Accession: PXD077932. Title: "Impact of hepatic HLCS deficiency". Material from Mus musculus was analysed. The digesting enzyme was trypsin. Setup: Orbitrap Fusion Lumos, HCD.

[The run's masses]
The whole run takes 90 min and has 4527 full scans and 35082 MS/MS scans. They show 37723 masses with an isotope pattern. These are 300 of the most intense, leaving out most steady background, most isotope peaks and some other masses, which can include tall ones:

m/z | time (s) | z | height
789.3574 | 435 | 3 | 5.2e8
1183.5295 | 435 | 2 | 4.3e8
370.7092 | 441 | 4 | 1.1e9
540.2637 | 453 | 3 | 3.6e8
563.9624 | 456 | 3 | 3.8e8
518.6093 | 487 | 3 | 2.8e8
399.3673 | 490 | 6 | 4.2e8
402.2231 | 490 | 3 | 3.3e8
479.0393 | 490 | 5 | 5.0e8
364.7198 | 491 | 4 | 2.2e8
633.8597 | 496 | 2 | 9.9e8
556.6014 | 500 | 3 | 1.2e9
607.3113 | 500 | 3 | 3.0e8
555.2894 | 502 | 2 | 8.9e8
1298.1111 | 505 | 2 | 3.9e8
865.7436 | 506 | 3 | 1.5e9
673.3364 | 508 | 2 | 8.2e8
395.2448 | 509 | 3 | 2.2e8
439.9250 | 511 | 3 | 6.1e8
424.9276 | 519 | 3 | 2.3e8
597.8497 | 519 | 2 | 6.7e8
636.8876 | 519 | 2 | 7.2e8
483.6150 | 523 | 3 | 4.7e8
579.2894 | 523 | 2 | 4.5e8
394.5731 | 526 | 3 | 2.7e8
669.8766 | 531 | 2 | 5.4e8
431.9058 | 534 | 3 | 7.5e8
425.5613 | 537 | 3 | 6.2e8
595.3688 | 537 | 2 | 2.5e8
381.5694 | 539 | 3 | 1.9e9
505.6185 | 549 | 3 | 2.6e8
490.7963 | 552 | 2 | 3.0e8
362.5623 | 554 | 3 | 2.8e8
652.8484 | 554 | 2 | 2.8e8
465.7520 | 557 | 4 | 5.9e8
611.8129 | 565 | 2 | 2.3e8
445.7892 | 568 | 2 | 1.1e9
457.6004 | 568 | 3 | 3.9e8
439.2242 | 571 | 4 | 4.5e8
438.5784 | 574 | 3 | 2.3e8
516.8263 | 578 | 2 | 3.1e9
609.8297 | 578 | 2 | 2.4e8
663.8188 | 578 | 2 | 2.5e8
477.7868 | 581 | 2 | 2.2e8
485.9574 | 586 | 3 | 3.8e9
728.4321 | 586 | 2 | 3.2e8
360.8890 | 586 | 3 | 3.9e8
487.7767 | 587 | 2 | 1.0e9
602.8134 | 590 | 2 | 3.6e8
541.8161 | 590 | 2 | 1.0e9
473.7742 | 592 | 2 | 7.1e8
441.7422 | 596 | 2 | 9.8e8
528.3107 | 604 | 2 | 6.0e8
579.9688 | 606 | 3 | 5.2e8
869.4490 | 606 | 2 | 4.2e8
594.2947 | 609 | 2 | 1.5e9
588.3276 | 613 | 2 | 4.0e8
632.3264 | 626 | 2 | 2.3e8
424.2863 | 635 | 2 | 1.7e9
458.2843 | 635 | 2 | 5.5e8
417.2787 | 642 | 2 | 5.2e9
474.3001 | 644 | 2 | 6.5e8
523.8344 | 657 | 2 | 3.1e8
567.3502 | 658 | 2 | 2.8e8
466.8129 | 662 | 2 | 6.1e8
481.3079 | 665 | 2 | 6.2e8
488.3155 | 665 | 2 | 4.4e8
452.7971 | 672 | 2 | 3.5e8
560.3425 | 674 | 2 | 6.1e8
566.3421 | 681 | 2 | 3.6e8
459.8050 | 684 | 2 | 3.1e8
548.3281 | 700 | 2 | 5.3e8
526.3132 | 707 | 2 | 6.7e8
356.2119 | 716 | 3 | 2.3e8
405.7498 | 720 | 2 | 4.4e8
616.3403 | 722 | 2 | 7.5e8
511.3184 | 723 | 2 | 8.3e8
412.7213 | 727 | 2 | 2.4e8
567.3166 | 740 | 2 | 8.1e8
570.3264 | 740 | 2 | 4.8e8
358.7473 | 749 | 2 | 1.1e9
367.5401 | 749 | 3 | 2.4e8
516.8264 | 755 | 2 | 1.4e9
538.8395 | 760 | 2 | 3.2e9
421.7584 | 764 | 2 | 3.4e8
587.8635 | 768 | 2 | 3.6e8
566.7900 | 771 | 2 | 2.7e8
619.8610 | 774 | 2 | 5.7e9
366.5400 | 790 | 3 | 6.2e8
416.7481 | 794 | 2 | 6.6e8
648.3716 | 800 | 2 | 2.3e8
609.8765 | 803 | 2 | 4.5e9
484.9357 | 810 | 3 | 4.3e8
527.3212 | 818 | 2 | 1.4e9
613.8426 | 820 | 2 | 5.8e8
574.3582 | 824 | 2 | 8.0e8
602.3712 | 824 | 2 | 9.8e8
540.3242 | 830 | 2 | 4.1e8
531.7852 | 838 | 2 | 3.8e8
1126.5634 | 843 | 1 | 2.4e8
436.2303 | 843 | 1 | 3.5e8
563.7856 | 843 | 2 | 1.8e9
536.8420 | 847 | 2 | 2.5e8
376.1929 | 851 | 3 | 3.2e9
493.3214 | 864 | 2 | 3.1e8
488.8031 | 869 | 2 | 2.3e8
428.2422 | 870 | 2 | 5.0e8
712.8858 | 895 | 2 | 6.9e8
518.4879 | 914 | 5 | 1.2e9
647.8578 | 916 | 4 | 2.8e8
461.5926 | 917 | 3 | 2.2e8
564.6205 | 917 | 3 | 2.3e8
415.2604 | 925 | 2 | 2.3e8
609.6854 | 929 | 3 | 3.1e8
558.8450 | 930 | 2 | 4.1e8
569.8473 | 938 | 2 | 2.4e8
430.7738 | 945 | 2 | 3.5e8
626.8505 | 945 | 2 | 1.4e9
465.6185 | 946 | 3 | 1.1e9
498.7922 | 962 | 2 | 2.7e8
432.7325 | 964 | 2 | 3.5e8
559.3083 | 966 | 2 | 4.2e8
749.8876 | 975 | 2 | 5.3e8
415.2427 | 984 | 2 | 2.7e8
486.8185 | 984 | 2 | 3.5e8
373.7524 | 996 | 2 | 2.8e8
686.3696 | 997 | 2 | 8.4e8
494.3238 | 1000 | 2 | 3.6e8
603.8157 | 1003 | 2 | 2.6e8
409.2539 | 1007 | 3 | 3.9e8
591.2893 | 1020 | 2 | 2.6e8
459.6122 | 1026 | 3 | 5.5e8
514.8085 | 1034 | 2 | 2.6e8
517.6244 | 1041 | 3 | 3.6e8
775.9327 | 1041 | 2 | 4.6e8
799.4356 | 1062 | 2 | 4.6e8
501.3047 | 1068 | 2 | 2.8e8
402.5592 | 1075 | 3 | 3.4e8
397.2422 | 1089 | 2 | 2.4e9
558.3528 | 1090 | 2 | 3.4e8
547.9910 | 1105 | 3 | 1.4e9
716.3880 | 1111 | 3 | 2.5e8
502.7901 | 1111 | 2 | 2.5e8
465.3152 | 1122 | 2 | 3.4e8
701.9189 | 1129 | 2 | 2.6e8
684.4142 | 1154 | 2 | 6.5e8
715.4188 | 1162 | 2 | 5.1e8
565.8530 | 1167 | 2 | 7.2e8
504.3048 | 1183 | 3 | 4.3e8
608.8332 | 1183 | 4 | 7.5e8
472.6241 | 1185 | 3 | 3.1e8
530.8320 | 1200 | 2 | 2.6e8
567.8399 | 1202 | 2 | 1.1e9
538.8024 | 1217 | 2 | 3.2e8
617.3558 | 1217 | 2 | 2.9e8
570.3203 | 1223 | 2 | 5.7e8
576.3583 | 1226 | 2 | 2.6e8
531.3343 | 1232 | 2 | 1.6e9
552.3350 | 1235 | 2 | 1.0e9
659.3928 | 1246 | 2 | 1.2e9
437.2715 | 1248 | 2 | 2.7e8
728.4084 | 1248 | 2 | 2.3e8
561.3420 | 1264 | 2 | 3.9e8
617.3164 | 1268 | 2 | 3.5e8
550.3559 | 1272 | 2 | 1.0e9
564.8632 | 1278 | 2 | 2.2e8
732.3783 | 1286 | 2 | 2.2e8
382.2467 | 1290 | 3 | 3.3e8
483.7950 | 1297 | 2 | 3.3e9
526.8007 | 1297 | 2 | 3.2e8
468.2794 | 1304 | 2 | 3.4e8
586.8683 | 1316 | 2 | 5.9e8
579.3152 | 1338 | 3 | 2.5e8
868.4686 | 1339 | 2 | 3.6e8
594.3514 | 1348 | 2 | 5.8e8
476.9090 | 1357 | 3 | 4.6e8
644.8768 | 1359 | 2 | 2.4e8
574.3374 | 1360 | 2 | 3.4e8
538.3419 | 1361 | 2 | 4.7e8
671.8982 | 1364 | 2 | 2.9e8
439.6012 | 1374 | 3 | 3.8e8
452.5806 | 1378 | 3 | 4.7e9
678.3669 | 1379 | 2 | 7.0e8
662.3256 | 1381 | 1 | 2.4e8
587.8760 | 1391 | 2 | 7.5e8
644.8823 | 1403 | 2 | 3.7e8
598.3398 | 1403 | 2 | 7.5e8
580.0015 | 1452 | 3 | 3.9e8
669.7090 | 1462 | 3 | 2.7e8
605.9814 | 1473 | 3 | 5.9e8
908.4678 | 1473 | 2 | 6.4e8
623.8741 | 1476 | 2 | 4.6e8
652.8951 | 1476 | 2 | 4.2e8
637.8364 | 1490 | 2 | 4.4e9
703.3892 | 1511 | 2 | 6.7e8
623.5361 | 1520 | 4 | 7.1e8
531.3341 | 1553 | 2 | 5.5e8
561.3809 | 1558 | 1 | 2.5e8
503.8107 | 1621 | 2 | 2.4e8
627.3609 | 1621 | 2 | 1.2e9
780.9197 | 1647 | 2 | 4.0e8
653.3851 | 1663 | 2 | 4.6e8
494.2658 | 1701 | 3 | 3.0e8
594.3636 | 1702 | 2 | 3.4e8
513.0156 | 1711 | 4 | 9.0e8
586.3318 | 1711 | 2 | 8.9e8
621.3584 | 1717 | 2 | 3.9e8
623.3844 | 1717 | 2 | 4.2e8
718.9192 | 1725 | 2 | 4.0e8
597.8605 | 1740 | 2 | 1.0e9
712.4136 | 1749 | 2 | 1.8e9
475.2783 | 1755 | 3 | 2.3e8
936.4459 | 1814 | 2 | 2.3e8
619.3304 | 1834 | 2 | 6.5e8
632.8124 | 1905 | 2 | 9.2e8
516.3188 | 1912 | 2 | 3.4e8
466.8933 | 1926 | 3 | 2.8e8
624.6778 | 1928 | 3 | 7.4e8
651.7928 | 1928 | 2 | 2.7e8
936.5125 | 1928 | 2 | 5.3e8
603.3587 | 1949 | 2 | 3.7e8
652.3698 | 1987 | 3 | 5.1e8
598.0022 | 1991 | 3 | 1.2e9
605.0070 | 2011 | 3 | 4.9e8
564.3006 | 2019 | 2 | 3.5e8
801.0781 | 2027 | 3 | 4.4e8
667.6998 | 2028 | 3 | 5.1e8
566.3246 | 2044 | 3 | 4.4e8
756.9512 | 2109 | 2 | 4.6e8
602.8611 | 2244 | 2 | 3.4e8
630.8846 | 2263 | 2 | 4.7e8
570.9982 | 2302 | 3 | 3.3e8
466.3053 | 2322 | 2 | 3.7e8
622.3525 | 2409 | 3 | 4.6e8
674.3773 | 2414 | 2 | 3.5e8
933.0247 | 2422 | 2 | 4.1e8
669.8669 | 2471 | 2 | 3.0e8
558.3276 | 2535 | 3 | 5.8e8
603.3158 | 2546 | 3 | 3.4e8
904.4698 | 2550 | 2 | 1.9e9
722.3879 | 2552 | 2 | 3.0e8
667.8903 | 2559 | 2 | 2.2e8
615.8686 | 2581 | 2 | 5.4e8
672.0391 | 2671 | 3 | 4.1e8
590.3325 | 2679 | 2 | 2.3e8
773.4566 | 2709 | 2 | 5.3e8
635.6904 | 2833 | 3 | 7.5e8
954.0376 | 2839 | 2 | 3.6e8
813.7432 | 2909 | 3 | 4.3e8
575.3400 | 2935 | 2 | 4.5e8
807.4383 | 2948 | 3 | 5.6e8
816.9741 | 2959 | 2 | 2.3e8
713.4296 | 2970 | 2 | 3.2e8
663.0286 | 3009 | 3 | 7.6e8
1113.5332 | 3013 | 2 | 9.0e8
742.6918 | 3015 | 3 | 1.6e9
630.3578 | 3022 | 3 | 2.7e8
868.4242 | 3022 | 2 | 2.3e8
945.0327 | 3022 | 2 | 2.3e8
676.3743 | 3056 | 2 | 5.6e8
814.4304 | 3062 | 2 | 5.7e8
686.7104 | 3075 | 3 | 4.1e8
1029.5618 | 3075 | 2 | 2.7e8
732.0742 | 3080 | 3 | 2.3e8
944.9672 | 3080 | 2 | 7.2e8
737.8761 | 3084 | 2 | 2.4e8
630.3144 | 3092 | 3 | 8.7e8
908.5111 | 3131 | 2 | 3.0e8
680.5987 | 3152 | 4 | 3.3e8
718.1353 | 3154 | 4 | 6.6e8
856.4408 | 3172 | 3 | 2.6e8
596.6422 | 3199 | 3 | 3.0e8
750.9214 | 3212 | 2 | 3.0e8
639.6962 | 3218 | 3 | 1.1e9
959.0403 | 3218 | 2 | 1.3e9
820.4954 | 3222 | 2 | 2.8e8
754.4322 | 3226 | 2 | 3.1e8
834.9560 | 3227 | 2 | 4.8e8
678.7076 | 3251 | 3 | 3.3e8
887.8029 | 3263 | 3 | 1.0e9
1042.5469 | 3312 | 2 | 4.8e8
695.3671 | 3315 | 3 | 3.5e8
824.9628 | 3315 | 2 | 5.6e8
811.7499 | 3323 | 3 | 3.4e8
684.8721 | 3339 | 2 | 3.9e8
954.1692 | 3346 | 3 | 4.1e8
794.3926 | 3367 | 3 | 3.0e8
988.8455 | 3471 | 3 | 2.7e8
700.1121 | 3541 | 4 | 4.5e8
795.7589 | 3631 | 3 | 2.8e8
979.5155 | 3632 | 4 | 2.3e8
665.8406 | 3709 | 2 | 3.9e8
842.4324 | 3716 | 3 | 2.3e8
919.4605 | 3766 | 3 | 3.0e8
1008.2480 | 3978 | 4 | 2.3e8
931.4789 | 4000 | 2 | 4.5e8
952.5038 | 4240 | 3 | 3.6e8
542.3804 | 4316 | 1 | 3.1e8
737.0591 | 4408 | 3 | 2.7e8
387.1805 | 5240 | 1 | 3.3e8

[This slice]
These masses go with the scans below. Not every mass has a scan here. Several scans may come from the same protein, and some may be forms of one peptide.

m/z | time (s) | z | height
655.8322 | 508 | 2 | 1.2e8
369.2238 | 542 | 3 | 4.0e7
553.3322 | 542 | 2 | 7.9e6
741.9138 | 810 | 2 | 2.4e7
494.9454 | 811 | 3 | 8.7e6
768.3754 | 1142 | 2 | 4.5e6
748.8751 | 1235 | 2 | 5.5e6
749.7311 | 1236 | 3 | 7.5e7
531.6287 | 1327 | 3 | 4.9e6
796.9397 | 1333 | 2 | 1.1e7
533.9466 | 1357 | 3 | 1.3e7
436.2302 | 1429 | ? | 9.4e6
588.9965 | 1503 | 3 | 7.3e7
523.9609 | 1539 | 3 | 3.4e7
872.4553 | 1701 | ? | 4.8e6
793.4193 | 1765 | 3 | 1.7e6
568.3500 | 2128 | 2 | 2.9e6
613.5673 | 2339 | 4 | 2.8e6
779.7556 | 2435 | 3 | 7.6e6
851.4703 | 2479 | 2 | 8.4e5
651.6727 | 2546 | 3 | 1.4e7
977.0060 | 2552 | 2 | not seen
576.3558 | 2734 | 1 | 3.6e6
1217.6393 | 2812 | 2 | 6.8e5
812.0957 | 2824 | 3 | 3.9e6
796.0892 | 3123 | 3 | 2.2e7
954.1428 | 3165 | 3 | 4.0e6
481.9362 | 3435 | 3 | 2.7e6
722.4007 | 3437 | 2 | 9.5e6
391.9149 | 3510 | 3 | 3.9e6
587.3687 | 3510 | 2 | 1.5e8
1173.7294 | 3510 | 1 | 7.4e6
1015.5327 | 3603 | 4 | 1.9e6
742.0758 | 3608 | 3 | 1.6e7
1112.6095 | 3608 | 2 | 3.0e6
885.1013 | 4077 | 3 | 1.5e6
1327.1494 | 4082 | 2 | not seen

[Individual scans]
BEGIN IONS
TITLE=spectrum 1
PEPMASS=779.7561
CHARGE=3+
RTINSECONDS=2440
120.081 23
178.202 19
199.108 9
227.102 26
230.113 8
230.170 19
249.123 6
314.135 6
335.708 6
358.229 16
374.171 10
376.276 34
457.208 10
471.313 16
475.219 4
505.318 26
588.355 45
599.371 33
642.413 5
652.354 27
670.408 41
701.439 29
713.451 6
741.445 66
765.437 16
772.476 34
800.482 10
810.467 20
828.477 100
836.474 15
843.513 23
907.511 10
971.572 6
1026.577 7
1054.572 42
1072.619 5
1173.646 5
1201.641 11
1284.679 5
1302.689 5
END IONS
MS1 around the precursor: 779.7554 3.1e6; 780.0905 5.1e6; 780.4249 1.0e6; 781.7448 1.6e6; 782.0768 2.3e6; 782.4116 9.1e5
Shortlist:
1. (+229.16)-QLQAASPEFTQAAIM(+15.99)EK(+229.16) (confidence 99%)
From: Aromatic-L-amino-acid decarboxylase (Ddc, O88533)
Labelled peaks:
mz,ion
828.48,b6
741.45,b5
588.36,y3-CH4SO
1054.57,b8
670.41,b4
376.28,y1
772.48,y5-CH4SO
599.37,b3
701.44,y4-CH4SO
652.35,y3
505.32,y2
227.10,PE internal
843.51,y6-CH4SO
120.08,Imm-F
810.47,b6-H2O
230.17,whole tag
358.23,b1
471.31,b2
765.44,y4
836.47,y5
1201.64,b9
800.48,a6
907.51,y6
374.17,PEF internal
199.11,PE-CO internal
230.11,TQ internal
1026.58,a8
314.14,SPE internal
713.45,a5
971.57,y7-CH4SO
249.12,FT internal
642.41,a4
1302.69,b10
1072.62,y8-CH4SO
1284.68,b10-H2O
1173.65,a9
475.22,PEFT internal

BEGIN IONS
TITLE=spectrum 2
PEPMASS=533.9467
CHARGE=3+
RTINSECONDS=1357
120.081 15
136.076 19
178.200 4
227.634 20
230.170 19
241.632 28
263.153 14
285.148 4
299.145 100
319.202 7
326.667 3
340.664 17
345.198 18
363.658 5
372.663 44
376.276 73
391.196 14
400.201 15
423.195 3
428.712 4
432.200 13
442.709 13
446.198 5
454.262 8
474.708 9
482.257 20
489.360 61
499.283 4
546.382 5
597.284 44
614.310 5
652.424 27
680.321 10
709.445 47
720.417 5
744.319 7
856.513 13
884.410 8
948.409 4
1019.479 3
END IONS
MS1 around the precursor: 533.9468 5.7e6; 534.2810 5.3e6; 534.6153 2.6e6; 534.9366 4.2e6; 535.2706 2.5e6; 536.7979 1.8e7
Shortlist:
1. (+229.16)-DHDM(+15.99)FGYIK(+229.16) (confidence 99%)
From: NADH dehydrogenase [ubiquinone] 1 subunit C2 (Ndufc2, Q9CQ54)
Labelled peaks:
mz,ion
299.15,b3^2
376.28,y1
489.36,y2
709.45,y4
372.66,b4^2
597.28,b3
241.63,b2^2
652.42,y3
482.26,b2
136.08,Imm-Y
230.17,whole tag
345.20,b1
120.08,Imm-F
856.51,y5
680.32,b4-CH4SO
474.71,b6^2
454.26,a2
884.41,b6-CH4SO
744.32,b4
363.66,b4-H2O^2
446.20,b5^2
948.41,b6

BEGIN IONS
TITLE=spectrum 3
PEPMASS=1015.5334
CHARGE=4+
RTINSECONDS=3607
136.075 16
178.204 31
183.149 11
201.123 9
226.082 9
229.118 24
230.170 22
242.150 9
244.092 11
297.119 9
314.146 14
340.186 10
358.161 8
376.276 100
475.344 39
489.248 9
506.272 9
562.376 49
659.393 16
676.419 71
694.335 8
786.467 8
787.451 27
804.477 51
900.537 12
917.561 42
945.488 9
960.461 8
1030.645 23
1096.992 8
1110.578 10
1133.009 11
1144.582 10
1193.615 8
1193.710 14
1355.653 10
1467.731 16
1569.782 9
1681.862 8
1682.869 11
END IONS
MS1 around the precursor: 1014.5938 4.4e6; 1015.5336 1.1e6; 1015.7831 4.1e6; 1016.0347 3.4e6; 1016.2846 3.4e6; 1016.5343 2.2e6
Shortlist:
1. IDEPLEGSEDRIITITGTQDQIQNAQYLLQNSVK(+229.16) (confidence 90%)
From: Heterogeneous nuclear ribonucleoprotein K (Hnrnpk, P61979)
Labelled peaks:
mz,ion
376.28,y1
676.42,y4
804.48,y5
562.38,y3
917.56,y6
475.34,y2
787.45,y5-NH3
229.12,b2
1030.65,y7
230.17,whole tag
136.08,Imm-Y
1467.73,b13
659.39,y4-NH3
314.15,QNA internal
1193.71,y8
900.54,y6-NH3
1682.87,b15+i
244.09,QD internal
340.19,EPL internal
242.15,QI internal
201.12,a2
786.47,y5-H2O
358.16,b3
1681.86,b15

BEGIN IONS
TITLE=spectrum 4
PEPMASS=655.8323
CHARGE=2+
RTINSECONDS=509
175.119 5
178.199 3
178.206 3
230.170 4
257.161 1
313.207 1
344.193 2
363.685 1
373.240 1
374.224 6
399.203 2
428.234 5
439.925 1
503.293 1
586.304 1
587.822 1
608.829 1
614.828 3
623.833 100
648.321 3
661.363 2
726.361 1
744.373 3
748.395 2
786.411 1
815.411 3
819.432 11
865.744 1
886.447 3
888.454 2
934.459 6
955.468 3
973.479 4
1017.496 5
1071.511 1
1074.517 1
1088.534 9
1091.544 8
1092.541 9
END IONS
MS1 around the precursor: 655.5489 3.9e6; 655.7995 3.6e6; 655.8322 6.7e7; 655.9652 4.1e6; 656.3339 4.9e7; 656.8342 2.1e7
Shortlist:
1. (+229.16)-M(+15.99)DASASAASVR (confidence 90%)
From: Aflatoxin B1 aldehyde reductase member 2 (Akr7a2, Q8CG76)
Labelled peaks:
mz,ion
623.83,parent-CH4SO^2
819.43,y9
934.46,y10
175.12,y1
428.23,b2-CH4SO
973.48,b9-CH4SO
230.17,whole tag
886.45,b8-CH4SO
815.41,b7-CH4SO
744.37,b6-CH4SO
748.40,y8
661.36,y7
344.19,y3-NH3
257.16,y2-NH3
586.30,b4-CH4SO
503.29,y5

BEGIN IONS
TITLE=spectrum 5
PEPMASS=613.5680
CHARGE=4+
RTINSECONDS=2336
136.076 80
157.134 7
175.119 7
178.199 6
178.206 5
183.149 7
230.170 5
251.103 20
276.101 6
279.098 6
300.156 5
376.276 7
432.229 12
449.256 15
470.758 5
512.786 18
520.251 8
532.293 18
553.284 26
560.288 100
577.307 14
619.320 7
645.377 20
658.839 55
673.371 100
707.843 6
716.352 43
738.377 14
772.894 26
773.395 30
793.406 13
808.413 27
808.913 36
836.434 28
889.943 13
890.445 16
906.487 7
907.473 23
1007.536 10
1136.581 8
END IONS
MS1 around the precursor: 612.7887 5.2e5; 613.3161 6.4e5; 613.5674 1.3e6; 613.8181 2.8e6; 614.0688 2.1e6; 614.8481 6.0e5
Shortlist:
1. (+229.16)-DSQLYALDYETLTRPHSGR (confidence 99%)
From: Small ribosomal subunit protein mS34 (Mrps34, Q9JIK9)
Labelled peaks:
mz,ion
673.37,b4
560.29,b3
136.08,Imm-Y
658.84,y11^2
716.35,y12^2
808.91,y14^2+i
773.40,y13^2+i
836.43,b5
808.41,y14^2
553.28,y5
772.89,y13^2
907.47,b6
645.38,a4
251.10,DY-CO internal
532.29,a3
512.79,y9^2
890.45,b6-NH3
577.31,y10^2
793.41,y7-NH3
889.94,y15^2
432.23,b2
1007.54,y9-NH3
1136.58,y10-NH3
906.49,y8-NH3
175.12,y1
707.84,y12-NH3^2
279.10,DY internal
230.17,whole tag
300.16,ALD internal

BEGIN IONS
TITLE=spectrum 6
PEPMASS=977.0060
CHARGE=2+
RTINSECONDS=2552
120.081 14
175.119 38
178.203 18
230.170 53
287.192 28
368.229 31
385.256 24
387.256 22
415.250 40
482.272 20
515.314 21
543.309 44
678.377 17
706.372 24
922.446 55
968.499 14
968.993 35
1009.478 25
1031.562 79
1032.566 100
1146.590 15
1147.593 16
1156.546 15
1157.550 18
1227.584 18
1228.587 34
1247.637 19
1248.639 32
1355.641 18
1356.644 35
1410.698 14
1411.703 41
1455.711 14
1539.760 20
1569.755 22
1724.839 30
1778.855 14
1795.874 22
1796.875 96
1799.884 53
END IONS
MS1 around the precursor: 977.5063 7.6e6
Shortlist:
1. (+229.16)-GQQYTDSFAQVNPLR (confidence 99%)
From: Glutathione S-transferase theta-3 (Gstt3, Q99L20)
Labelled peaks:
mz,ion
1032.57,y9+i
1031.56,y9
922.45,b6
230.17,whole tag
543.31,b3
415.25,b2
175.12,y1
368.23,y3-NH3
287.19,b1
1009.48,b7
706.37,b4
385.26,y3
387.26,a2
515.31,a3
482.27,y4-NH3
1247.64,y11
1227.58,b9
1355.64,b10
1157.55,b8+i
678.38,a4
1147.59,y10+i
1156.55,b8
1146.59,y10
120.08,Imm-F
968.50,parent-NH3^2
1410.70,y12

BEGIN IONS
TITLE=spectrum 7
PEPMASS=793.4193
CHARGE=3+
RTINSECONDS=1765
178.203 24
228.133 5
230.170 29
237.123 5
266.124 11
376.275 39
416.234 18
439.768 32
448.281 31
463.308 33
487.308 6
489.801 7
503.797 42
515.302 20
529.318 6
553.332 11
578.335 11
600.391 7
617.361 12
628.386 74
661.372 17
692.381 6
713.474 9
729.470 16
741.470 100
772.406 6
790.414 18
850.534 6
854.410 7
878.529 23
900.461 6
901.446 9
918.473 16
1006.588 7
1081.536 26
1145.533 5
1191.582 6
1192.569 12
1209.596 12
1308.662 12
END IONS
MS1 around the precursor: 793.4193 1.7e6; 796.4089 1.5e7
Shortlist:
1. (+229.16)-GEVLIHQVQYQEM(+15.99)DSK(+229.16) (confidence 99%)
From: Scavenger receptor cysteine-rich type 1 protein M130 (Cd163, Q2VLH6)
Labelled peaks:
mz,ion
741.47,b5
628.39,b4
503.80,b7^2
376.28,y1
463.31,y2
439.77,b6^2
230.17,whole tag
1081.54,y7-CH4SO
878.53,b6
515.30,b3
790.41,y5-CH4SO
416.23,b2
661.37,y4-CH4SO
918.47,y6-CH4SO
1308.66,y9-CH4SO
617.36,b9^2
1209.60,y8-CH4SO
553.33,b8^2
266.12,HQ internal
578.34,y3
713.47,a5
1006.59,b7
600.39,a4
854.41,y5
487.31,a3
850.53,a6
1145.53,y7
228.13,QV internal

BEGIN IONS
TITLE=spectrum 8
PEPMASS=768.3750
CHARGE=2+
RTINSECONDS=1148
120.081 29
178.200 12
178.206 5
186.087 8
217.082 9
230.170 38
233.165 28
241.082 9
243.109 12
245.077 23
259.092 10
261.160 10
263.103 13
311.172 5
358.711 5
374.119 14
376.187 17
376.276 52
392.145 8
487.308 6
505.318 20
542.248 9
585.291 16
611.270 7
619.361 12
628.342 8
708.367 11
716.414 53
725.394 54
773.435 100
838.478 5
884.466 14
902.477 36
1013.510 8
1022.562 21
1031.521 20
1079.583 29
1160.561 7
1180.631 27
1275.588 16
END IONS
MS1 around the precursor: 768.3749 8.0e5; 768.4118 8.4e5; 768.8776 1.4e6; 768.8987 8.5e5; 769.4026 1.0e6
Shortlist:
1. LFDEEEGPNEK(+229.16) (confidence 99%)
From: 17S U2 SnRNP complex component HTATSF1 (Htatsf1, Q8BGC0)
Labelled peaks:
mz,ion
773.44,y5
716.41,y4
376.28,y1
230.17,whole tag
902.48,y6
120.08,Imm-F
233.17,a2
245.08,DE internal
505.32,y2
1031.52,y7
376.19,b3
1275.59,y9
884.47,y6-H2O
374.12,DEE internal
263.10,FD internal
619.36,y3
261.16,b2
259.09,EE internal
217.08,DE-CO internal
241.08,EE-H2O internal
392.15,FDE internal
1013.51,y7-H2O
1160.56,y8
487.31,y2-H2O

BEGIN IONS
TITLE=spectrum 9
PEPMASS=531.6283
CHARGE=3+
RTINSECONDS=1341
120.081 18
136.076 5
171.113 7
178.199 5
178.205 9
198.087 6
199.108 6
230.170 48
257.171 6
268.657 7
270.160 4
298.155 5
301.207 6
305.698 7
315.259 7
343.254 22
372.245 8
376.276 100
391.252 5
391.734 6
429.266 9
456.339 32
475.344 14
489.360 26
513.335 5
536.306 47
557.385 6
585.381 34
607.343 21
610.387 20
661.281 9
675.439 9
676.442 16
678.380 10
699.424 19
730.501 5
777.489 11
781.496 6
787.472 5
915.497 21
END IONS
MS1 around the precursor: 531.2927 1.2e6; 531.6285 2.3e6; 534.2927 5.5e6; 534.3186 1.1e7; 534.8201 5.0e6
Shortlist:
1. (+229.16)-LIENTDAAC(+57.02)K(+229.16) (confidence 99%)
From: Glutathione S-transferase kappa 1 (Gstk1, Q9DCM2)
Labelled peaks:
mz,ion
376.28,y1
230.17,whole tag
536.31,y2
585.38,b3
456.34,b2
343.25,b1
607.34,y3
915.50,b6
699.42,b4
678.38,y4
268.66,y2^2
315.26,a1
557.39,a3

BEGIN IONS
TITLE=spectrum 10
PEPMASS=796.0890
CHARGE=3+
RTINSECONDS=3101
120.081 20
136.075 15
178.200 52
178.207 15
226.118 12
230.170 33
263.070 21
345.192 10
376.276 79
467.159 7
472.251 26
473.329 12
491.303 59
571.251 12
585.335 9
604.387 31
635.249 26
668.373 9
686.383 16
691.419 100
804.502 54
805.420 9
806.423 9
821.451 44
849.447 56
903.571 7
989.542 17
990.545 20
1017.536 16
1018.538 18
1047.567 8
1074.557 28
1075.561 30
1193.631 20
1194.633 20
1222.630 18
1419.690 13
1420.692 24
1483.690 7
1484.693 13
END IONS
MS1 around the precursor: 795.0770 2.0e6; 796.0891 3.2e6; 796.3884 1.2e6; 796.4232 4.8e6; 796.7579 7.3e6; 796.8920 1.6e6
Shortlist:
1. VRTDITYPAGFM(+15.99)DVISIDK(+229.16) (confidence 99%)
From: Small ribosomal subunit protein eS4 (Rps4x, P62702)
Labelled peaks:
mz,ion
691.42,y4
376.28,y1
491.30,y2
849.45,b7
804.50,y5
821.45,a7
230.17,whole tag
604.39,y3
1075.56,b10+i
1074.56,b10
635.25,PAGFM(+15.99)D internal
472.25,b4
263.07,M(+15.99)D internal
120.08,b2-NH3^2
990.55,a9+i
1193.63,parent^2
1018.54,b9+i
989.54,a9
686.38,b6
1017.54,b9
136.08,Imm-Y
1419.69,b13-CH4SO
226.12,PAG internal
668.37,b6-H2O
585.34,b5
903.57,y6
467.16,GFM(+15.99)D internal
1483.69,b13

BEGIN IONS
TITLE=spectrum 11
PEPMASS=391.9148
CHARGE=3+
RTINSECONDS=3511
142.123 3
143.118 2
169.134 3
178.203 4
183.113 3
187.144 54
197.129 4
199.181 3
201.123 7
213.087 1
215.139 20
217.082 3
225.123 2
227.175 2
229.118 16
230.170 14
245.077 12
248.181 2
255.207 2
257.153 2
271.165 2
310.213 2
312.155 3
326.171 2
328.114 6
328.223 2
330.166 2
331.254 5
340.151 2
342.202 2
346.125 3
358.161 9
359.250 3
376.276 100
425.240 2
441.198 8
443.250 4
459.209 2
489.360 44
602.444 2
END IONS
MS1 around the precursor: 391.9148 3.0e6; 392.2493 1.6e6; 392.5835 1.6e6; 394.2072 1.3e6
Shortlist:
1. TILDELLK(+229.16) (confidence 99%)
From: UDP-glucuronosyltransferase (Ugt2b34, Q8K154)
Labelled peaks:
mz,ion
376.28,y1
187.14,a2
489.36,y2
215.14,b2
229.12,LD internal
230.17,whole tag
245.08,DE internal
358.16,LDE internal
201.12,LD-CO internal
197.13,b2-H2O
443.25,b4
217.08,DE-CO internal
199.18,IL-CO internal
359.25,y1-NH3
602.44,y3
342.20,ILD internal
425.24,b4-H2O
328.22,b3
340.15,LDE-H2O internal
310.21,b3-H2O
227.18,IL internal

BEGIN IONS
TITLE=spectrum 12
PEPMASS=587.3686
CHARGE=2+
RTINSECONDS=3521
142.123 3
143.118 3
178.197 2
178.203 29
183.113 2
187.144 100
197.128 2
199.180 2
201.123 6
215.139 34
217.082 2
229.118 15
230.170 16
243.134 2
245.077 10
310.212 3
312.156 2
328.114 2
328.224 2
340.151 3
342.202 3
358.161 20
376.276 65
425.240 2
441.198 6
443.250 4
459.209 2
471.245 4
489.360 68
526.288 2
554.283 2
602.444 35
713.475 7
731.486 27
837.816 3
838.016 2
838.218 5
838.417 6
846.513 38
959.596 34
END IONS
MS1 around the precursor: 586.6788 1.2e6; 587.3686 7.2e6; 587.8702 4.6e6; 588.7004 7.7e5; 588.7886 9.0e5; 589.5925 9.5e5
The same neutral mass as scan 11, in a different charge state and at about the same time. The peaks in common include that scan's b2, b3, b4, y1, y2 and y3.
Shortlist:
1. TILDELLK(+229.16) (confidence 99%)
From: UDP-glucuronosyltransferase (Ugt2b34, Q8K154)
Labelled peaks:
mz,ion
187.14,a2
489.36,y2
376.28,y1
846.51,y5
602.44,y3
959.60,y6
215.14,b2
731.49,y4
358.16,LDE internal
230.17,whole tag
229.12,LD internal
245.08,DE internal
713.48,y4-H2O
201.12,LD-CO internal
443.25,b4
471.25,ILDE internal
342.20,ILD internal
340.15,LDE-H2O internal
310.21,b3-H2O
243.13,EL internal
425.24,b4-H2O
554.28,b5-H2O
197.13,b2-H2O
217.08,DE-CO internal
328.22,b3

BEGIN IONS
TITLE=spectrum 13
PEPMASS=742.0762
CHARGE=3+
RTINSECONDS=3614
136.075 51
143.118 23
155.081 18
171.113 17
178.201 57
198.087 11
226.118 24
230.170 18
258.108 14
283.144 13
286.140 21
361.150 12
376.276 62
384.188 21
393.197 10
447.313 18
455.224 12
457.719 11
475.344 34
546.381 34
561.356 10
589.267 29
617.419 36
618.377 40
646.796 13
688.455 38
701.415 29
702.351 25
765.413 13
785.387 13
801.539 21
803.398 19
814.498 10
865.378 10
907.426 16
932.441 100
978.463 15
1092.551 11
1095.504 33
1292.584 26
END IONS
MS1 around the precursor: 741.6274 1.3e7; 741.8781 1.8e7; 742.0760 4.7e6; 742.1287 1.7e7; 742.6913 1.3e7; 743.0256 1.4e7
Shortlist:
1. (+229.16)-DEDITEYQSILAAAVK(+229.16) (confidence 99%)
From: Glutathione S-transferase kappa 1 (Gstk1, Q9DCM2)
Labelled peaks:
mz,ion
932.44,b6
376.28,y1
136.08,Imm-Y
688.46,y5
617.42,y4
546.38,y3
475.34,y2
1095.50,b7
589.27,b3
1292.58,b9-H2O
702.35,b4
143.12,AV-CO internal
801.54,y6
803.40,b5
230.17,whole tag
171.11,AV internal
785.39,b5-H2O

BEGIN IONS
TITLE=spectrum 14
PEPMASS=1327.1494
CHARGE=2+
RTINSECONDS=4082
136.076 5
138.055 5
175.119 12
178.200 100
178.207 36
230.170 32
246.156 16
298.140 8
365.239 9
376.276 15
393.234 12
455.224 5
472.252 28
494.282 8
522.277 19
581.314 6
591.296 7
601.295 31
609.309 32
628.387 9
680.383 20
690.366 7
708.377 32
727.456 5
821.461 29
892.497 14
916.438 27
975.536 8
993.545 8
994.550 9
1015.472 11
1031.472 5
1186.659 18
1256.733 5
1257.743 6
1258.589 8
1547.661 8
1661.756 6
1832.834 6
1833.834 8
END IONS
Shortlist:
1. (+229.16)-YESVIATLC(+57.02)ENLDSLDEPEAR (confidence 99%)
From: AP-1 complex subunit beta-1 (Ap1b1, O35643)
Labelled peaks:
mz,ion
609.31,b3
230.17,whole tag
708.38,b4
601.30,y5
821.46,b5
472.25,y4
916.44,y8
680.38,a4
522.28,b2
246.16,y2
892.50,b6
175.12,y1
393.23,b1
994.55,b7+i
365.24,a1
993.55,b7
1547.66,y13
975.54,b7-H2O
1833.83,y16+i
298.14,PEA internal
1258.59,y11
494.28,a2
690.37,b4-H2O
591.30,b3-H2O
581.31,a3
1832.83,y16
455.22,y4-NH3
1031.47,y9
136.08,Imm-Y

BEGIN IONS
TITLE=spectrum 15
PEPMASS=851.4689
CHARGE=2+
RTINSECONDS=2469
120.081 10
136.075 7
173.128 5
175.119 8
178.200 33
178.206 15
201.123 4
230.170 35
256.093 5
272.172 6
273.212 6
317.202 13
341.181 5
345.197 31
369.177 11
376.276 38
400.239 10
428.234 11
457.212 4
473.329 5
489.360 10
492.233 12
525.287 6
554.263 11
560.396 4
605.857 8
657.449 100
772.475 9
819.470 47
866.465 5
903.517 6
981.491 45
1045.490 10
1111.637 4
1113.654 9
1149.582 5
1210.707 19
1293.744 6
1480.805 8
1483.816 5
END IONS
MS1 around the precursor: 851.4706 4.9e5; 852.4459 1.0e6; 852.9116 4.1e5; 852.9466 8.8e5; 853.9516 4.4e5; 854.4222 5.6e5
Shortlist:
1. (+229.16)-DM(+15.99)PPLMDPALK(+229.16) (confidence 99%)
From: Glutathione S-transferase theta-3 (Gstt3, Q99L20)
Labelled peaks:
mz,ion
657.45,y4
819.47,parent-CH4SO^2
981.49,b7-CH4SO
376.28,y1
230.17,whole tag
345.20,b1
1210.71,y9
317.20,a1
492.23,b2
554.26,PPLMD internal
428.23,b2-CH4SO
489.36,y2
1045.49,b7
1113.65,y8
772.48,y5
605.86,y9^2
525.29,b3-CH4SO
1293.74,y10-CH4SO
903.52,y6
866.47,b6-CH4SO
1149.58,b9-CH4SO
457.21,PLMD internal
560.40,y3

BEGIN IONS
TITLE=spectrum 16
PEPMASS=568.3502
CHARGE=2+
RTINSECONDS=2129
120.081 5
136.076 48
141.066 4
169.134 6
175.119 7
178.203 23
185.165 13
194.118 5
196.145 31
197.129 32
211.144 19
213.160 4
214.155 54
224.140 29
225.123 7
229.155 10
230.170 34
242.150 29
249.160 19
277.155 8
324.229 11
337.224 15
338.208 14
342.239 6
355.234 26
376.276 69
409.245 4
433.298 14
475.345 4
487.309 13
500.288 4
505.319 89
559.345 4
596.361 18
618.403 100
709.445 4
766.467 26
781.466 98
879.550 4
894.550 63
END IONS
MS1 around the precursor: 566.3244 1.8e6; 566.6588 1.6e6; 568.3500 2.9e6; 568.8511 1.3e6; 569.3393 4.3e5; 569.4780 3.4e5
Shortlist:
1. QLLYLEK(+229.16) (confidence 99%)
From: Protein tyrosine phosphatase type IVA 1 (Ptp4a1, Q63739) (or a close relative)
Labelled peaks:
mz,ion
618.40,y3
781.47,y4
505.32,y2
376.28,y1
894.55,y5
214.16,a2
136.08,Imm-Y
230.17,whole tag
224.14,b2-H2O
242.15,b2
355.23,b3
249.16,LY-CO internal
337.22,b3-H2O
338.21,b3-NH3
487.31,y2-H2O
277.16,LY internal
225.12,b2-NH3
559.35,parent-H2O^2
500.29,b4-H2O

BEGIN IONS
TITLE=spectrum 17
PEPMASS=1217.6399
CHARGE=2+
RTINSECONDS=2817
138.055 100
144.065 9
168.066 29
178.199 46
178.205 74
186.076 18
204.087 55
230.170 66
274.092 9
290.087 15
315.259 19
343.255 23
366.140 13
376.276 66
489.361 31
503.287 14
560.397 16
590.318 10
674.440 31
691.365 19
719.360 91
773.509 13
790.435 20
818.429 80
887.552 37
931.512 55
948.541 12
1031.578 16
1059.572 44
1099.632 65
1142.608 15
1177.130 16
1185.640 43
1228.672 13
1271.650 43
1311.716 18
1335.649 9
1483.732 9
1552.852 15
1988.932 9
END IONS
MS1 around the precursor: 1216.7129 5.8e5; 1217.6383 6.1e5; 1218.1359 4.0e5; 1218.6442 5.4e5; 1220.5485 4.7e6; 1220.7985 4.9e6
Shortlist:
1. (+229.16)-IC(+57.02)SEVLQM(+15.99)EPDNVNALK(+229.16) (confidence 99%)
From: DnaJ homolog subfamily C member 3 (Dnajc3, Q91YW3)
Labelled peaks:
mz,ion
719.36,b4
818.43,b5
376.28,y1
230.17,whole tag
1099.63,y8
931.51,b6
1059.57,b7
1271.65,b9-CH4SO
1185.64,parent-CH4SO^2
887.55,y6
674.44,y4
489.36,y2
343.26,b1
790.44,a5
691.37,a4
315.26,a1
1311.72,y10-CH4SO
1031.58,a7
560.40,y3
1552.85,y12-CH4SO
1142.61,b8-CH4SO
503.29,b2
1228.67,y9
773.51,y5
590.32,b3
1483.73,b11-CH4SO
1335.65,b9

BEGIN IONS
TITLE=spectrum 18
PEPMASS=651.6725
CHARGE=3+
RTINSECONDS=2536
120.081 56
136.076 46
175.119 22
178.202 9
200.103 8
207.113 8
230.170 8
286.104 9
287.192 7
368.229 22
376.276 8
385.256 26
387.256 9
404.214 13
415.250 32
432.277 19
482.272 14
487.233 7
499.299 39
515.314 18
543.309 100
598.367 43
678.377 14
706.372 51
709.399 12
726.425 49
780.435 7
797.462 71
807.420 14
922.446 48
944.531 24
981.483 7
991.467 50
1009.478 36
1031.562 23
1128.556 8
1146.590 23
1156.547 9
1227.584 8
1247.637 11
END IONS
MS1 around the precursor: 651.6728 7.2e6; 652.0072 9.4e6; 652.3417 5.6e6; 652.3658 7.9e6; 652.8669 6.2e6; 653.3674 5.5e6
Same neutral mass as scan 6, in a different charge state and at about the same time. Recurring here: that scan's b7, b8, b9, y1, y3, y9, y10 and y11.
Shortlist:
1. (+229.16)-GQQYTDSFAQVNPLR (confidence 99%)
From: Glutathione S-transferase theta-3 (Gstt3, Q99L20)
Labelled peaks:
mz,ion
543.31,b3
797.46,y7
120.08,Imm-F
706.37,b4
991.47,b7-H2O
726.43,y6
922.45,b6
136.08,Imm-Y
598.37,y5
499.30,y4
1009.48,b7
415.25,b2
385.26,y3
944.53,y8
1146.59,y10
1031.56,y9
368.23,y3-NH3
175.12,y1
515.31,a3
807.42,b5
678.38,a4
482.27,y4-NH3
709.40,y6-NH3
1247.64,y11
1156.55,b8
387.26,a2
230.17,whole tag
1227.58,b9
1128.56,a8
200.10,AQ internal
287.19,b1
780.44,y7-NH3
981.48,a7

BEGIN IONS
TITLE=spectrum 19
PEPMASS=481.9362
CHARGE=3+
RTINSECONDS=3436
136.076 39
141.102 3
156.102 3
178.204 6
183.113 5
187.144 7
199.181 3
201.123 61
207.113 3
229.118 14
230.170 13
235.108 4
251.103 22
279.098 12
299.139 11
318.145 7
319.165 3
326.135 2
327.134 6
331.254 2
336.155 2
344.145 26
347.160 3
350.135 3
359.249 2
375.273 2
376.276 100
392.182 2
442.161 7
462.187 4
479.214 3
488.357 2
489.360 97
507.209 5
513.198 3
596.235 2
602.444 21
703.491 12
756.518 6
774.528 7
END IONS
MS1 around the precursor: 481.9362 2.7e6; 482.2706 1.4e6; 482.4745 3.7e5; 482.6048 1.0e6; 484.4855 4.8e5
Shortlist:
1. DLDYYATLLK(+229.16) (confidence 99%)
From: AP-1 complex subunit beta-1 (Ap1b1, O35643)
Labelled peaks:
mz,ion
376.28,y1
489.36,y2
201.12,a2
136.08,Imm-Y
344.15,b3
251.10,DY-CO internal
602.44,y3
229.12,b2
230.17,whole tag
703.49,y4
279.10,DY internal
299.14,YY-CO internal
318.15,YAT-H2O internal
774.53,y5
442.16,DYY internal
327.13,YY internal
756.52,y5-H2O
507.21,b4
235.11,YA internal
207.11,YA-CO internal
479.21,a4
513.20,DYYA internal
392.18,LDY internal
359.25,y1-NH3
336.16,YAT internal
326.14,b3-H2O

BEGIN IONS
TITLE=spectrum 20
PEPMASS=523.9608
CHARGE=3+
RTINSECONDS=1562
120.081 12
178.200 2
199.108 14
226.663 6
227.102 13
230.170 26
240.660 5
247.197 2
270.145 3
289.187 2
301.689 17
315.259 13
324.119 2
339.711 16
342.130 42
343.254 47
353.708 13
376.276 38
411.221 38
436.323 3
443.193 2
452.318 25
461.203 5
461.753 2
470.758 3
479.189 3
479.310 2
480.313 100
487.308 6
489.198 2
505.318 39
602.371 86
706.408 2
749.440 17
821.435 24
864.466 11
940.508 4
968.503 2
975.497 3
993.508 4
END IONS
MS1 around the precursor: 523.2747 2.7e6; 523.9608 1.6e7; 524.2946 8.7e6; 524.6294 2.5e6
Shortlist:
1. (+229.16)-LHPEDFPEK(+229.16) (confidence 99%)
From: NADH dehydrogenase [ubiquinone] 1 subunit C2 (Ndufc2, Q9CQ54)
Labelled peaks:
mz,ion
480.31,b2
602.37,y3
343.25,b1
342.13,PED internal
505.32,y2
376.28,y1
411.22,b5^2
230.17,whole tag
452.32,a2
821.44,b5
301.69,y3^2
749.44,y4
199.11,PE-CO internal
315.26,a1
227.10,PE internal
353.71,b4^2
120.08,Imm-F
864.47,y5
487.31,y2-H2O
240.66,b2^2
993.51,y6
940.51,a6
975.50,y6-H2O
479.19,HPED internal
706.41,b4
489.20,PEDF internal
968.50,b6
289.19,b3^2
324.12,PED-H2O internal

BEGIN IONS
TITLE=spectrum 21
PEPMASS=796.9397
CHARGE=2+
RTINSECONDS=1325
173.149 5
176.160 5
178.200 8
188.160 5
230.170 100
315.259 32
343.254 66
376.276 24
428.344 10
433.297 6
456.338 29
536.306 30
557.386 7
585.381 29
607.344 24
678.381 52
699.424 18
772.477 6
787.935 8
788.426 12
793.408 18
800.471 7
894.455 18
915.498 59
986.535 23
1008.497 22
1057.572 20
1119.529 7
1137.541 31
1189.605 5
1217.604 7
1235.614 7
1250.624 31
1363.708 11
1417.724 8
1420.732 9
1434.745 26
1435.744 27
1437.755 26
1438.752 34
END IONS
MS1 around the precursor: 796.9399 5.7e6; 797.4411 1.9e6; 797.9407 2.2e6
Same neutral mass as scan 9, in a different charge state and at about the same time. Shared peaks include that scan's b2, b3, b4, b6, y1, y2, y3 and y4.
Shortlist:
1. (+229.16)-LIENTDAAC(+57.02)K(+229.16) (confidence 99%)
From: Glutathione S-transferase kappa 1 (Gstk1, Q9DCM2)
Labelled peaks:
mz,ion
230.17,whole tag
343.25,b1
915.50,b6
678.38,y4
315.26,a1
1250.62,y9
1137.54,y8
536.31,y2
456.34,b2
585.38,b3
376.28,y1
607.34,y3
986.54,b7
1008.50,y7
1057.57,b8
894.46,y6
793.41,y5
699.42,b4
788.43,parent-NH3^2
428.34,a2
787.94,parent-H2O^2
557.39,a3
1217.60,b9
1119.53,y8-H2O
800.47,b5
772.48,a5
1189.61,a9

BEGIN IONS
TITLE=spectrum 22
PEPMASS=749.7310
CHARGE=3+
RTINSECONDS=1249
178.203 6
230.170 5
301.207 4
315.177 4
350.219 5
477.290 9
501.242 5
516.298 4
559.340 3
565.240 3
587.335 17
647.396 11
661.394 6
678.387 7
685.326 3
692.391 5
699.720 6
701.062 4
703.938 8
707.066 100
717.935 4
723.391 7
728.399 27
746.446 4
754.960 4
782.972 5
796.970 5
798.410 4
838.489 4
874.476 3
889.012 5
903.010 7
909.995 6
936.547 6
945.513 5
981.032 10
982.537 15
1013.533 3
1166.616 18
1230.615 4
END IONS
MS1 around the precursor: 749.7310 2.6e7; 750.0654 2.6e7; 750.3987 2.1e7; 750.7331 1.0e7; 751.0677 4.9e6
Shortlist:
1. (+229.16)-AASGAPLRPATVLGTM(+15.99)EM(+15.99)GR (confidence 90%)
From: Aflatoxin B1 aldehyde reductase member 2 (Akr7a2, Q8CG76)
Labelled peaks:
mz,ion
728.40,parent-CH4SO^3
587.34,b5
477.29,b8^2
936.55,b8-NH3
661.39,b12^2
230.17,whole tag
796.97,b15^2
717.94,b13^2
315.18,y3-CH4SO
746.45,b14^2
1230.62,y12-CH4SO
516.30,b4
301.21,b1
559.34,a5

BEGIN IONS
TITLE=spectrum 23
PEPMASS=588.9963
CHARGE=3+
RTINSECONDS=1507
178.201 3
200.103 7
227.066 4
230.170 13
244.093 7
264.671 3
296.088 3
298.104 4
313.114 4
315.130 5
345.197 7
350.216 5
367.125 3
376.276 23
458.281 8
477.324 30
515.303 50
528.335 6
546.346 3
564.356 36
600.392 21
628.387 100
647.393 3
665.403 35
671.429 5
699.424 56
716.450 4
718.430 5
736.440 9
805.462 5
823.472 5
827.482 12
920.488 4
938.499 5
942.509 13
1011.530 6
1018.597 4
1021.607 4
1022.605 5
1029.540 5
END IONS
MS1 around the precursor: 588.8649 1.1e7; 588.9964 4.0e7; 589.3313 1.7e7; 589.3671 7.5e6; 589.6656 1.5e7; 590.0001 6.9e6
Shortlist:
1. (+229.16)-DLGLAQDSATSTK(+229.16) (confidence 99%)
From: 3-hydroxyisobutyrate dehydrogenase, mitochondrial (Hibadh, Q99L13)
Labelled peaks:
mz,ion
628.39,b4
699.42,b5
515.30,b3
564.36,y3
665.40,y4
477.32,y2
376.28,y1
600.39,a4
230.17,whole tag
942.51,b7
827.48,b6
736.44,y5
458.28,b2
345.20,b1
244.09,QD internal
200.10,AQ internal
1011.53,b8-H2O
823.47,y6
671.43,a5
805.46,y6-H2O
1029.54,b8
938.50,y7
718.43,y5-H2O
315.13,AQD internal
920.49,y7-H2O
647.39,y4-H2O
546.35,y3-H2O

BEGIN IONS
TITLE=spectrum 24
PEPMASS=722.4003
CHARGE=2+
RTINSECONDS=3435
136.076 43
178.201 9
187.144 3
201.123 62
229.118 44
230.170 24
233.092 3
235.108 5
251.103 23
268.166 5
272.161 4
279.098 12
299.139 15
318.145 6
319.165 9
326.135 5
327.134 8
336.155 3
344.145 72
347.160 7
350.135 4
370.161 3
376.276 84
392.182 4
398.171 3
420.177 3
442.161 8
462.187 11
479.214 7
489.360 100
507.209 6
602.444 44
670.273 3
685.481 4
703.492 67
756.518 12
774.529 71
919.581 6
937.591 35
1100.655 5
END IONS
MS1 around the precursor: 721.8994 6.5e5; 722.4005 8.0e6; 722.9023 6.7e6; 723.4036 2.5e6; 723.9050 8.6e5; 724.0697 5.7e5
Same neutral mass as scan 19, in a different charge state and at about the same time. The peaks in common include that scan's b2, b3, b4, y1, y2, y3, y4 and y5.
Shortlist:
1. DLDYYATLLK(+229.16) (confidence 99%)
From: AP-1 complex subunit beta-1 (Ap1b1, O35643)
Labelled peaks:
mz,ion
489.36,y2
376.28,y1
344.15,b3
774.53,y5
703.49,y4
201.12,a2
229.12,b2
602.44,y3
136.08,Imm-Y
937.59,y6
230.17,whole tag
251.10,DY-CO internal
299.14,YY-CO internal
756.52,y5-H2O
279.10,DY internal
442.16,DYY internal
327.13,YY internal
479.21,a4
507.21,b4
318.15,YAT-H2O internal
919.58,y6-H2O
235.11,YA internal
1100.66,y7
326.14,b3-H2O
685.48,y4-H2O
392.18,LDY internal
336.16,YAT internal
670.27,b5
398.17,YYA internal

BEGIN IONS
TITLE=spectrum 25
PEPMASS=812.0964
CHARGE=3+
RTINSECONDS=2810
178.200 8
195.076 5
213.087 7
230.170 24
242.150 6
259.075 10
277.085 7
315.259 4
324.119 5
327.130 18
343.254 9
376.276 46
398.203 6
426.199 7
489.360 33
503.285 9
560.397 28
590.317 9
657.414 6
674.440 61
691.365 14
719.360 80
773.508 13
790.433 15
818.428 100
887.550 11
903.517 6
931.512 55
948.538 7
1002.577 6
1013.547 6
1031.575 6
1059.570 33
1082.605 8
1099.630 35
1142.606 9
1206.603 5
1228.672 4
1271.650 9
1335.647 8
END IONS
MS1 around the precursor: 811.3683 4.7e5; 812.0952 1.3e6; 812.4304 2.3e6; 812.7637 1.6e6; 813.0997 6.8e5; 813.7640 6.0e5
The same neutral mass as scan 17, at another charge and at about the same time. The peaks in common include that scan's y1, y2, y3, y4, y5, y6, y8 and y9.
Shortlist:
1. (+229.16)-IC(+57.02)SEVLQM(+15.99)EPDNVNALK(+229.16) (confidence 99%)
From: DnaJ homolog subfamily C member 3 (Dnajc3, Q91YW3)
Labelled peaks:
mz,ion
818.43,b5
719.36,b4
674.44,y4
931.51,b6
376.28,y1
1099.63,y8
1059.57,b7
489.36,y2
560.40,y3
230.17,whole tag
327.13,PDN internal
790.43,a5
691.37,a4
773.51,y5
887.55,y6
259.08,M(+15.99)E-H2O internal
1271.65,b9-CH4SO
590.32,b3
343.25,b1
1142.61,b8-CH4SO
503.29,b2
1335.65,b9
1082.61,y8-NH3
426.20,PDNV internal
213.09,PD internal
277.09,M(+15.99)E internal
1031.58,a7
657.41,y4-NH3
242.15,LQ internal
1002.58,y7
903.52,a6
1206.60,b8
315.26,a1
1228.67,y9

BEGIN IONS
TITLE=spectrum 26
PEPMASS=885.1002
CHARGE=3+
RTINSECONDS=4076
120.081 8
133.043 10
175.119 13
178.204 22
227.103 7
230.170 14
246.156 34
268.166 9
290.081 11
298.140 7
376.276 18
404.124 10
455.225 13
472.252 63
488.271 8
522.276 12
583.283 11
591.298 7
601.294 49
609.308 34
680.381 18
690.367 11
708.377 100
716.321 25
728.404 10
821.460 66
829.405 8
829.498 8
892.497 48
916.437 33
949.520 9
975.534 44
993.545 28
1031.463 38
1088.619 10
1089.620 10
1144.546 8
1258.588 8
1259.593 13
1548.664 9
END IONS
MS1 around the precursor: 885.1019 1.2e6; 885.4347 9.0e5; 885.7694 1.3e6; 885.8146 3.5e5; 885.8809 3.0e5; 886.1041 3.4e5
Same neutral mass as scan 14, in a different charge state and at about the same time. The peaks in common include scan 14's b7, y1, y2, y4, y5, y8, y9 and y11.
Shortlist:
1. (+229.16)-YESVIATLC(+57.02)ENLDSLDEPEAR (confidence 99%)
From: AP-1 complex subunit beta-1 (Ap1b1, O35643)
Labelled peaks:
mz,ion
708.38,b4
821.46,b5
472.25,y4
601.29,y5
892.50,b6
975.53,b7-H2O
1031.46,y9
246.16,y2
609.31,b3
916.44,y8
993.55,b7
716.32,y6
680.38,a4
230.17,whole tag
175.12,y1
455.23,y4-NH3
522.28,b2
290.08,C(+57.02)E internal
583.28,y5-H2O
690.37,b4-H2O
404.12,C(+57.02)EN internal
1089.62,b8-H2O+i
133.04,Imm-C(cam)
1088.62,b8-H2O
829.41,y7
1144.55,y10
1258.59,y11
298.14,PEA internal
227.10,EP internal
591.30,b3-H2O

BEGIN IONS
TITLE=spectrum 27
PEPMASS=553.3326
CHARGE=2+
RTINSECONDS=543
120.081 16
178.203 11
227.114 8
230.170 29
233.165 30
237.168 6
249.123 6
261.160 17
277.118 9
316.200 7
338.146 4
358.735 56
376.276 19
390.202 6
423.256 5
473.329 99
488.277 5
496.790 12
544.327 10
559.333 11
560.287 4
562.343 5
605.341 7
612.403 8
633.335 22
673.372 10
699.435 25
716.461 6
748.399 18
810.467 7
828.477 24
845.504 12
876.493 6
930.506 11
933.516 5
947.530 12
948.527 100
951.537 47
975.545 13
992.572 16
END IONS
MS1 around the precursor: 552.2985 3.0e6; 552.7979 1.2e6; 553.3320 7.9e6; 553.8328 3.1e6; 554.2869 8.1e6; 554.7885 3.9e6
Shortlist:
1. IFESRPK(+229.16) (confidence 95%)
From: Glutathione S-transferase theta-3 (Gstt3, Q99L20)
Labelled peaks:
mz,ion
473.33,y2
358.74,y4^2
233.17,a2
230.17,whole tag
699.44,y4-NH3
828.48,y5-NH3
633.34,b5
376.28,y1
261.16,b2
120.08,Imm-F
992.57,y6
975.55,y6-NH3
496.79,y6^2
845.50,y5
544.33,parent-H2O^2
277.12,FE internal
612.40,y3-NH3
605.34,a5
249.12,FE-CO internal
390.20,b3
716.46,y4
488.28,y6-NH3^2
423.26,y5^2

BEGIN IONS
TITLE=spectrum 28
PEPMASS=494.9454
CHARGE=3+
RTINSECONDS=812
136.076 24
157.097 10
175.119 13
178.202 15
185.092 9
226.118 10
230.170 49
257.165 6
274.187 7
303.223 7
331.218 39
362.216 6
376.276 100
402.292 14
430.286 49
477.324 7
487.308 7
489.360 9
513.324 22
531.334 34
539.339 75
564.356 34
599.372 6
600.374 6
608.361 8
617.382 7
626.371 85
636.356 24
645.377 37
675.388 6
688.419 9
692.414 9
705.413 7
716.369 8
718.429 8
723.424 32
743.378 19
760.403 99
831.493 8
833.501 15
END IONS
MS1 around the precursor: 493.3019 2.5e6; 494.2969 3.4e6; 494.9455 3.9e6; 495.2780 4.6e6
Shortlist:
1. (+229.16)-TVTNDPSYK(+229.16) (confidence 99%)
From: UDP-glucuronosyltransferase (Ugt2b34, Q8K154)
Labelled peaks:
mz,ion
376.28,y1
760.40,b5
626.37,y3
539.34,y2
430.29,b2
230.17,whole tag
331.22,b1
645.38,b4
531.33,b3
723.42,y4
136.08,Imm-Y
513.32,b3-H2O
743.38,b5-NH3
402.29,a2
157.10,PS-CO internal
185.09,PS internal
608.36,y3-H2O
617.38,a4
705.41,y4-H2O
303.22,a1
362.22,y4^2

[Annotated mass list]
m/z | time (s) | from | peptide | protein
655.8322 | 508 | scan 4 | (+229.16)-M(+15.99)DASASAASVR | Akr7a2
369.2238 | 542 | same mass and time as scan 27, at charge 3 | IFESRPK(+229.16) | Gstt3
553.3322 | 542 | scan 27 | IFESRPK(+229.16) | Gstt3
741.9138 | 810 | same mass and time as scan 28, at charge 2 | (+229.16)-TVTNDPSYK(+229.16) | Ugt2b34
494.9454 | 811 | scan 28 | (+229.16)-TVTNDPSYK(+229.16) | Ugt2b34
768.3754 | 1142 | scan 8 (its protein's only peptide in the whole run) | LFDEEEGPNEK(+229.16) | Htatsf1 (rests on one peptide)
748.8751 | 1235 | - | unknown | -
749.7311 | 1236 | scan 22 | (+229.16)-AASGAPLRPATVLGTM(+15.99)EM(+15.99)GR | Akr7a2
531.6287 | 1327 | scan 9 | (+229.16)-LIENTDAAC(+57.02)K(+229.16) | Gstk1
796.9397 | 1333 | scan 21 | (+229.16)-LIENTDAAC(+57.02)K(+229.16) | Gstk1
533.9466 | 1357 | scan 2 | (+229.16)-DHDM(+15.99)FGYIK(+229.16) | Ndufc2
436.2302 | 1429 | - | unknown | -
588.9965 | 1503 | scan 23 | (+229.16)-DLGLAQDSATSTK(+229.16) | Hibadh
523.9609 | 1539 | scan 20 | (+229.16)-LHPEDFPEK(+229.16) | Ndufc2
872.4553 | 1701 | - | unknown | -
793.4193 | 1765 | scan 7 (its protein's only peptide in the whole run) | (+229.16)-GEVLIHQVQYQEM(+15.99)DSK(+229.16) | Cd163 (rests on one peptide)
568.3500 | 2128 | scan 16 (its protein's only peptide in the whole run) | QLLYLEK(+229.16) | Ptp4a1 (or a close relative) (rests on one peptide)
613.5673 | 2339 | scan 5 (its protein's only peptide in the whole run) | (+229.16)-DSQLYALDYETLTRPHSGR | Mrps34 (rests on one peptide)
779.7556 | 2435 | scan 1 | (+229.16)-QLQAASPEFTQAAIM(+15.99)EK(+229.16) | Ddc
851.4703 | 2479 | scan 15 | (+229.16)-DM(+15.99)PPLMDPALK(+229.16) | Gstt3
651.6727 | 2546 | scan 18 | (+229.16)-GQQYTDSFAQVNPLR | Gstt3
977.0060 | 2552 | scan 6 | (+229.16)-GQQYTDSFAQVNPLR | Gstt3
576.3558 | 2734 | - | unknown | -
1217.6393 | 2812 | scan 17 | (+229.16)-IC(+57.02)SEVLQM(+15.99)EPDNVNALK(+229.16) | Dnajc3
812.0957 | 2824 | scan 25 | (+229.16)-IC(+57.02)SEVLQM(+15.99)EPDNVNALK(+229.16) | Dnajc3
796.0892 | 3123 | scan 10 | VRTDITYPAGFM(+15.99)DVISIDK(+229.16) | Rps4x
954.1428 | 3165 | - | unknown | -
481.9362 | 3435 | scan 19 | DLDYYATLLK(+229.16) | Ap1b1
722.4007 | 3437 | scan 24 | DLDYYATLLK(+229.16) | Ap1b1
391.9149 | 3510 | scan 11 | TILDELLK(+229.16) | Ugt2b34
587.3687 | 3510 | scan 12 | TILDELLK(+229.16) | Ugt2b34
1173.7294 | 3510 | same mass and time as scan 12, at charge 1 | TILDELLK(+229.16) | Ugt2b34
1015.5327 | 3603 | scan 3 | IDEPLEGSEDRIITITGTQDQIQNAQYLLQNSVK(+229.16) | Hnrnpk
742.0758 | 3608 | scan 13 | (+229.16)-DEDITEYQSILAAAVK(+229.16) | Gstk1
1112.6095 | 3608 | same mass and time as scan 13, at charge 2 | (+229.16)-DEDITEYQSILAAAVK(+229.16) | Gstk1
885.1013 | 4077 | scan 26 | (+229.16)-YESVIATLC(+57.02)ENLDSLDEPEAR | Ap1b1
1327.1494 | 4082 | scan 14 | (+229.16)-YESVIATLC(+57.02)ENLDSLDEPEAR | Ap1b1

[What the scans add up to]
- Scans 2 and 20: 2 peptides of NADH dehydrogenase [ubiquinone] 1 subunit C2 (Ndufc2, Q9CQ54). These scans cover residues 87-104 of its 120 residues.
- Scans 4 and 22: 2 peptides of Aflatoxin B1 aldehyde reductase member 2 (Akr7a2, Q8CG76). These scans cover residues 38-57 and 59-69 of its 367 residues.
- Scans 6, 15, 18 and 27: 3 peptides of Glutathione S-transferase theta-3 (Gstt3, Q99L20). These scans cover residues 38-52, 184-190 and 219-229 of its 241 residues.
- Scans 9, 13 and 21: 2 peptides of Glutathione S-transferase kappa 1 (Gstk1, Q9DCM2). These scans cover residues 129-144 and 168-177 of its 226 residues.
- Scans 11, 12 and 28: 2 peptides of UDP-glucuronosyltransferase (Ugt2b34, Q8K154). These scans cover residues 43-50 and 434-442 of its 532 residues.
- Scans 14, 19, 24 and 26: 2 peptides of AP-1 complex subunit beta-1 (Ap1b1, O35643). These scans cover residues 273-282 and 425-445 of its 943 residues.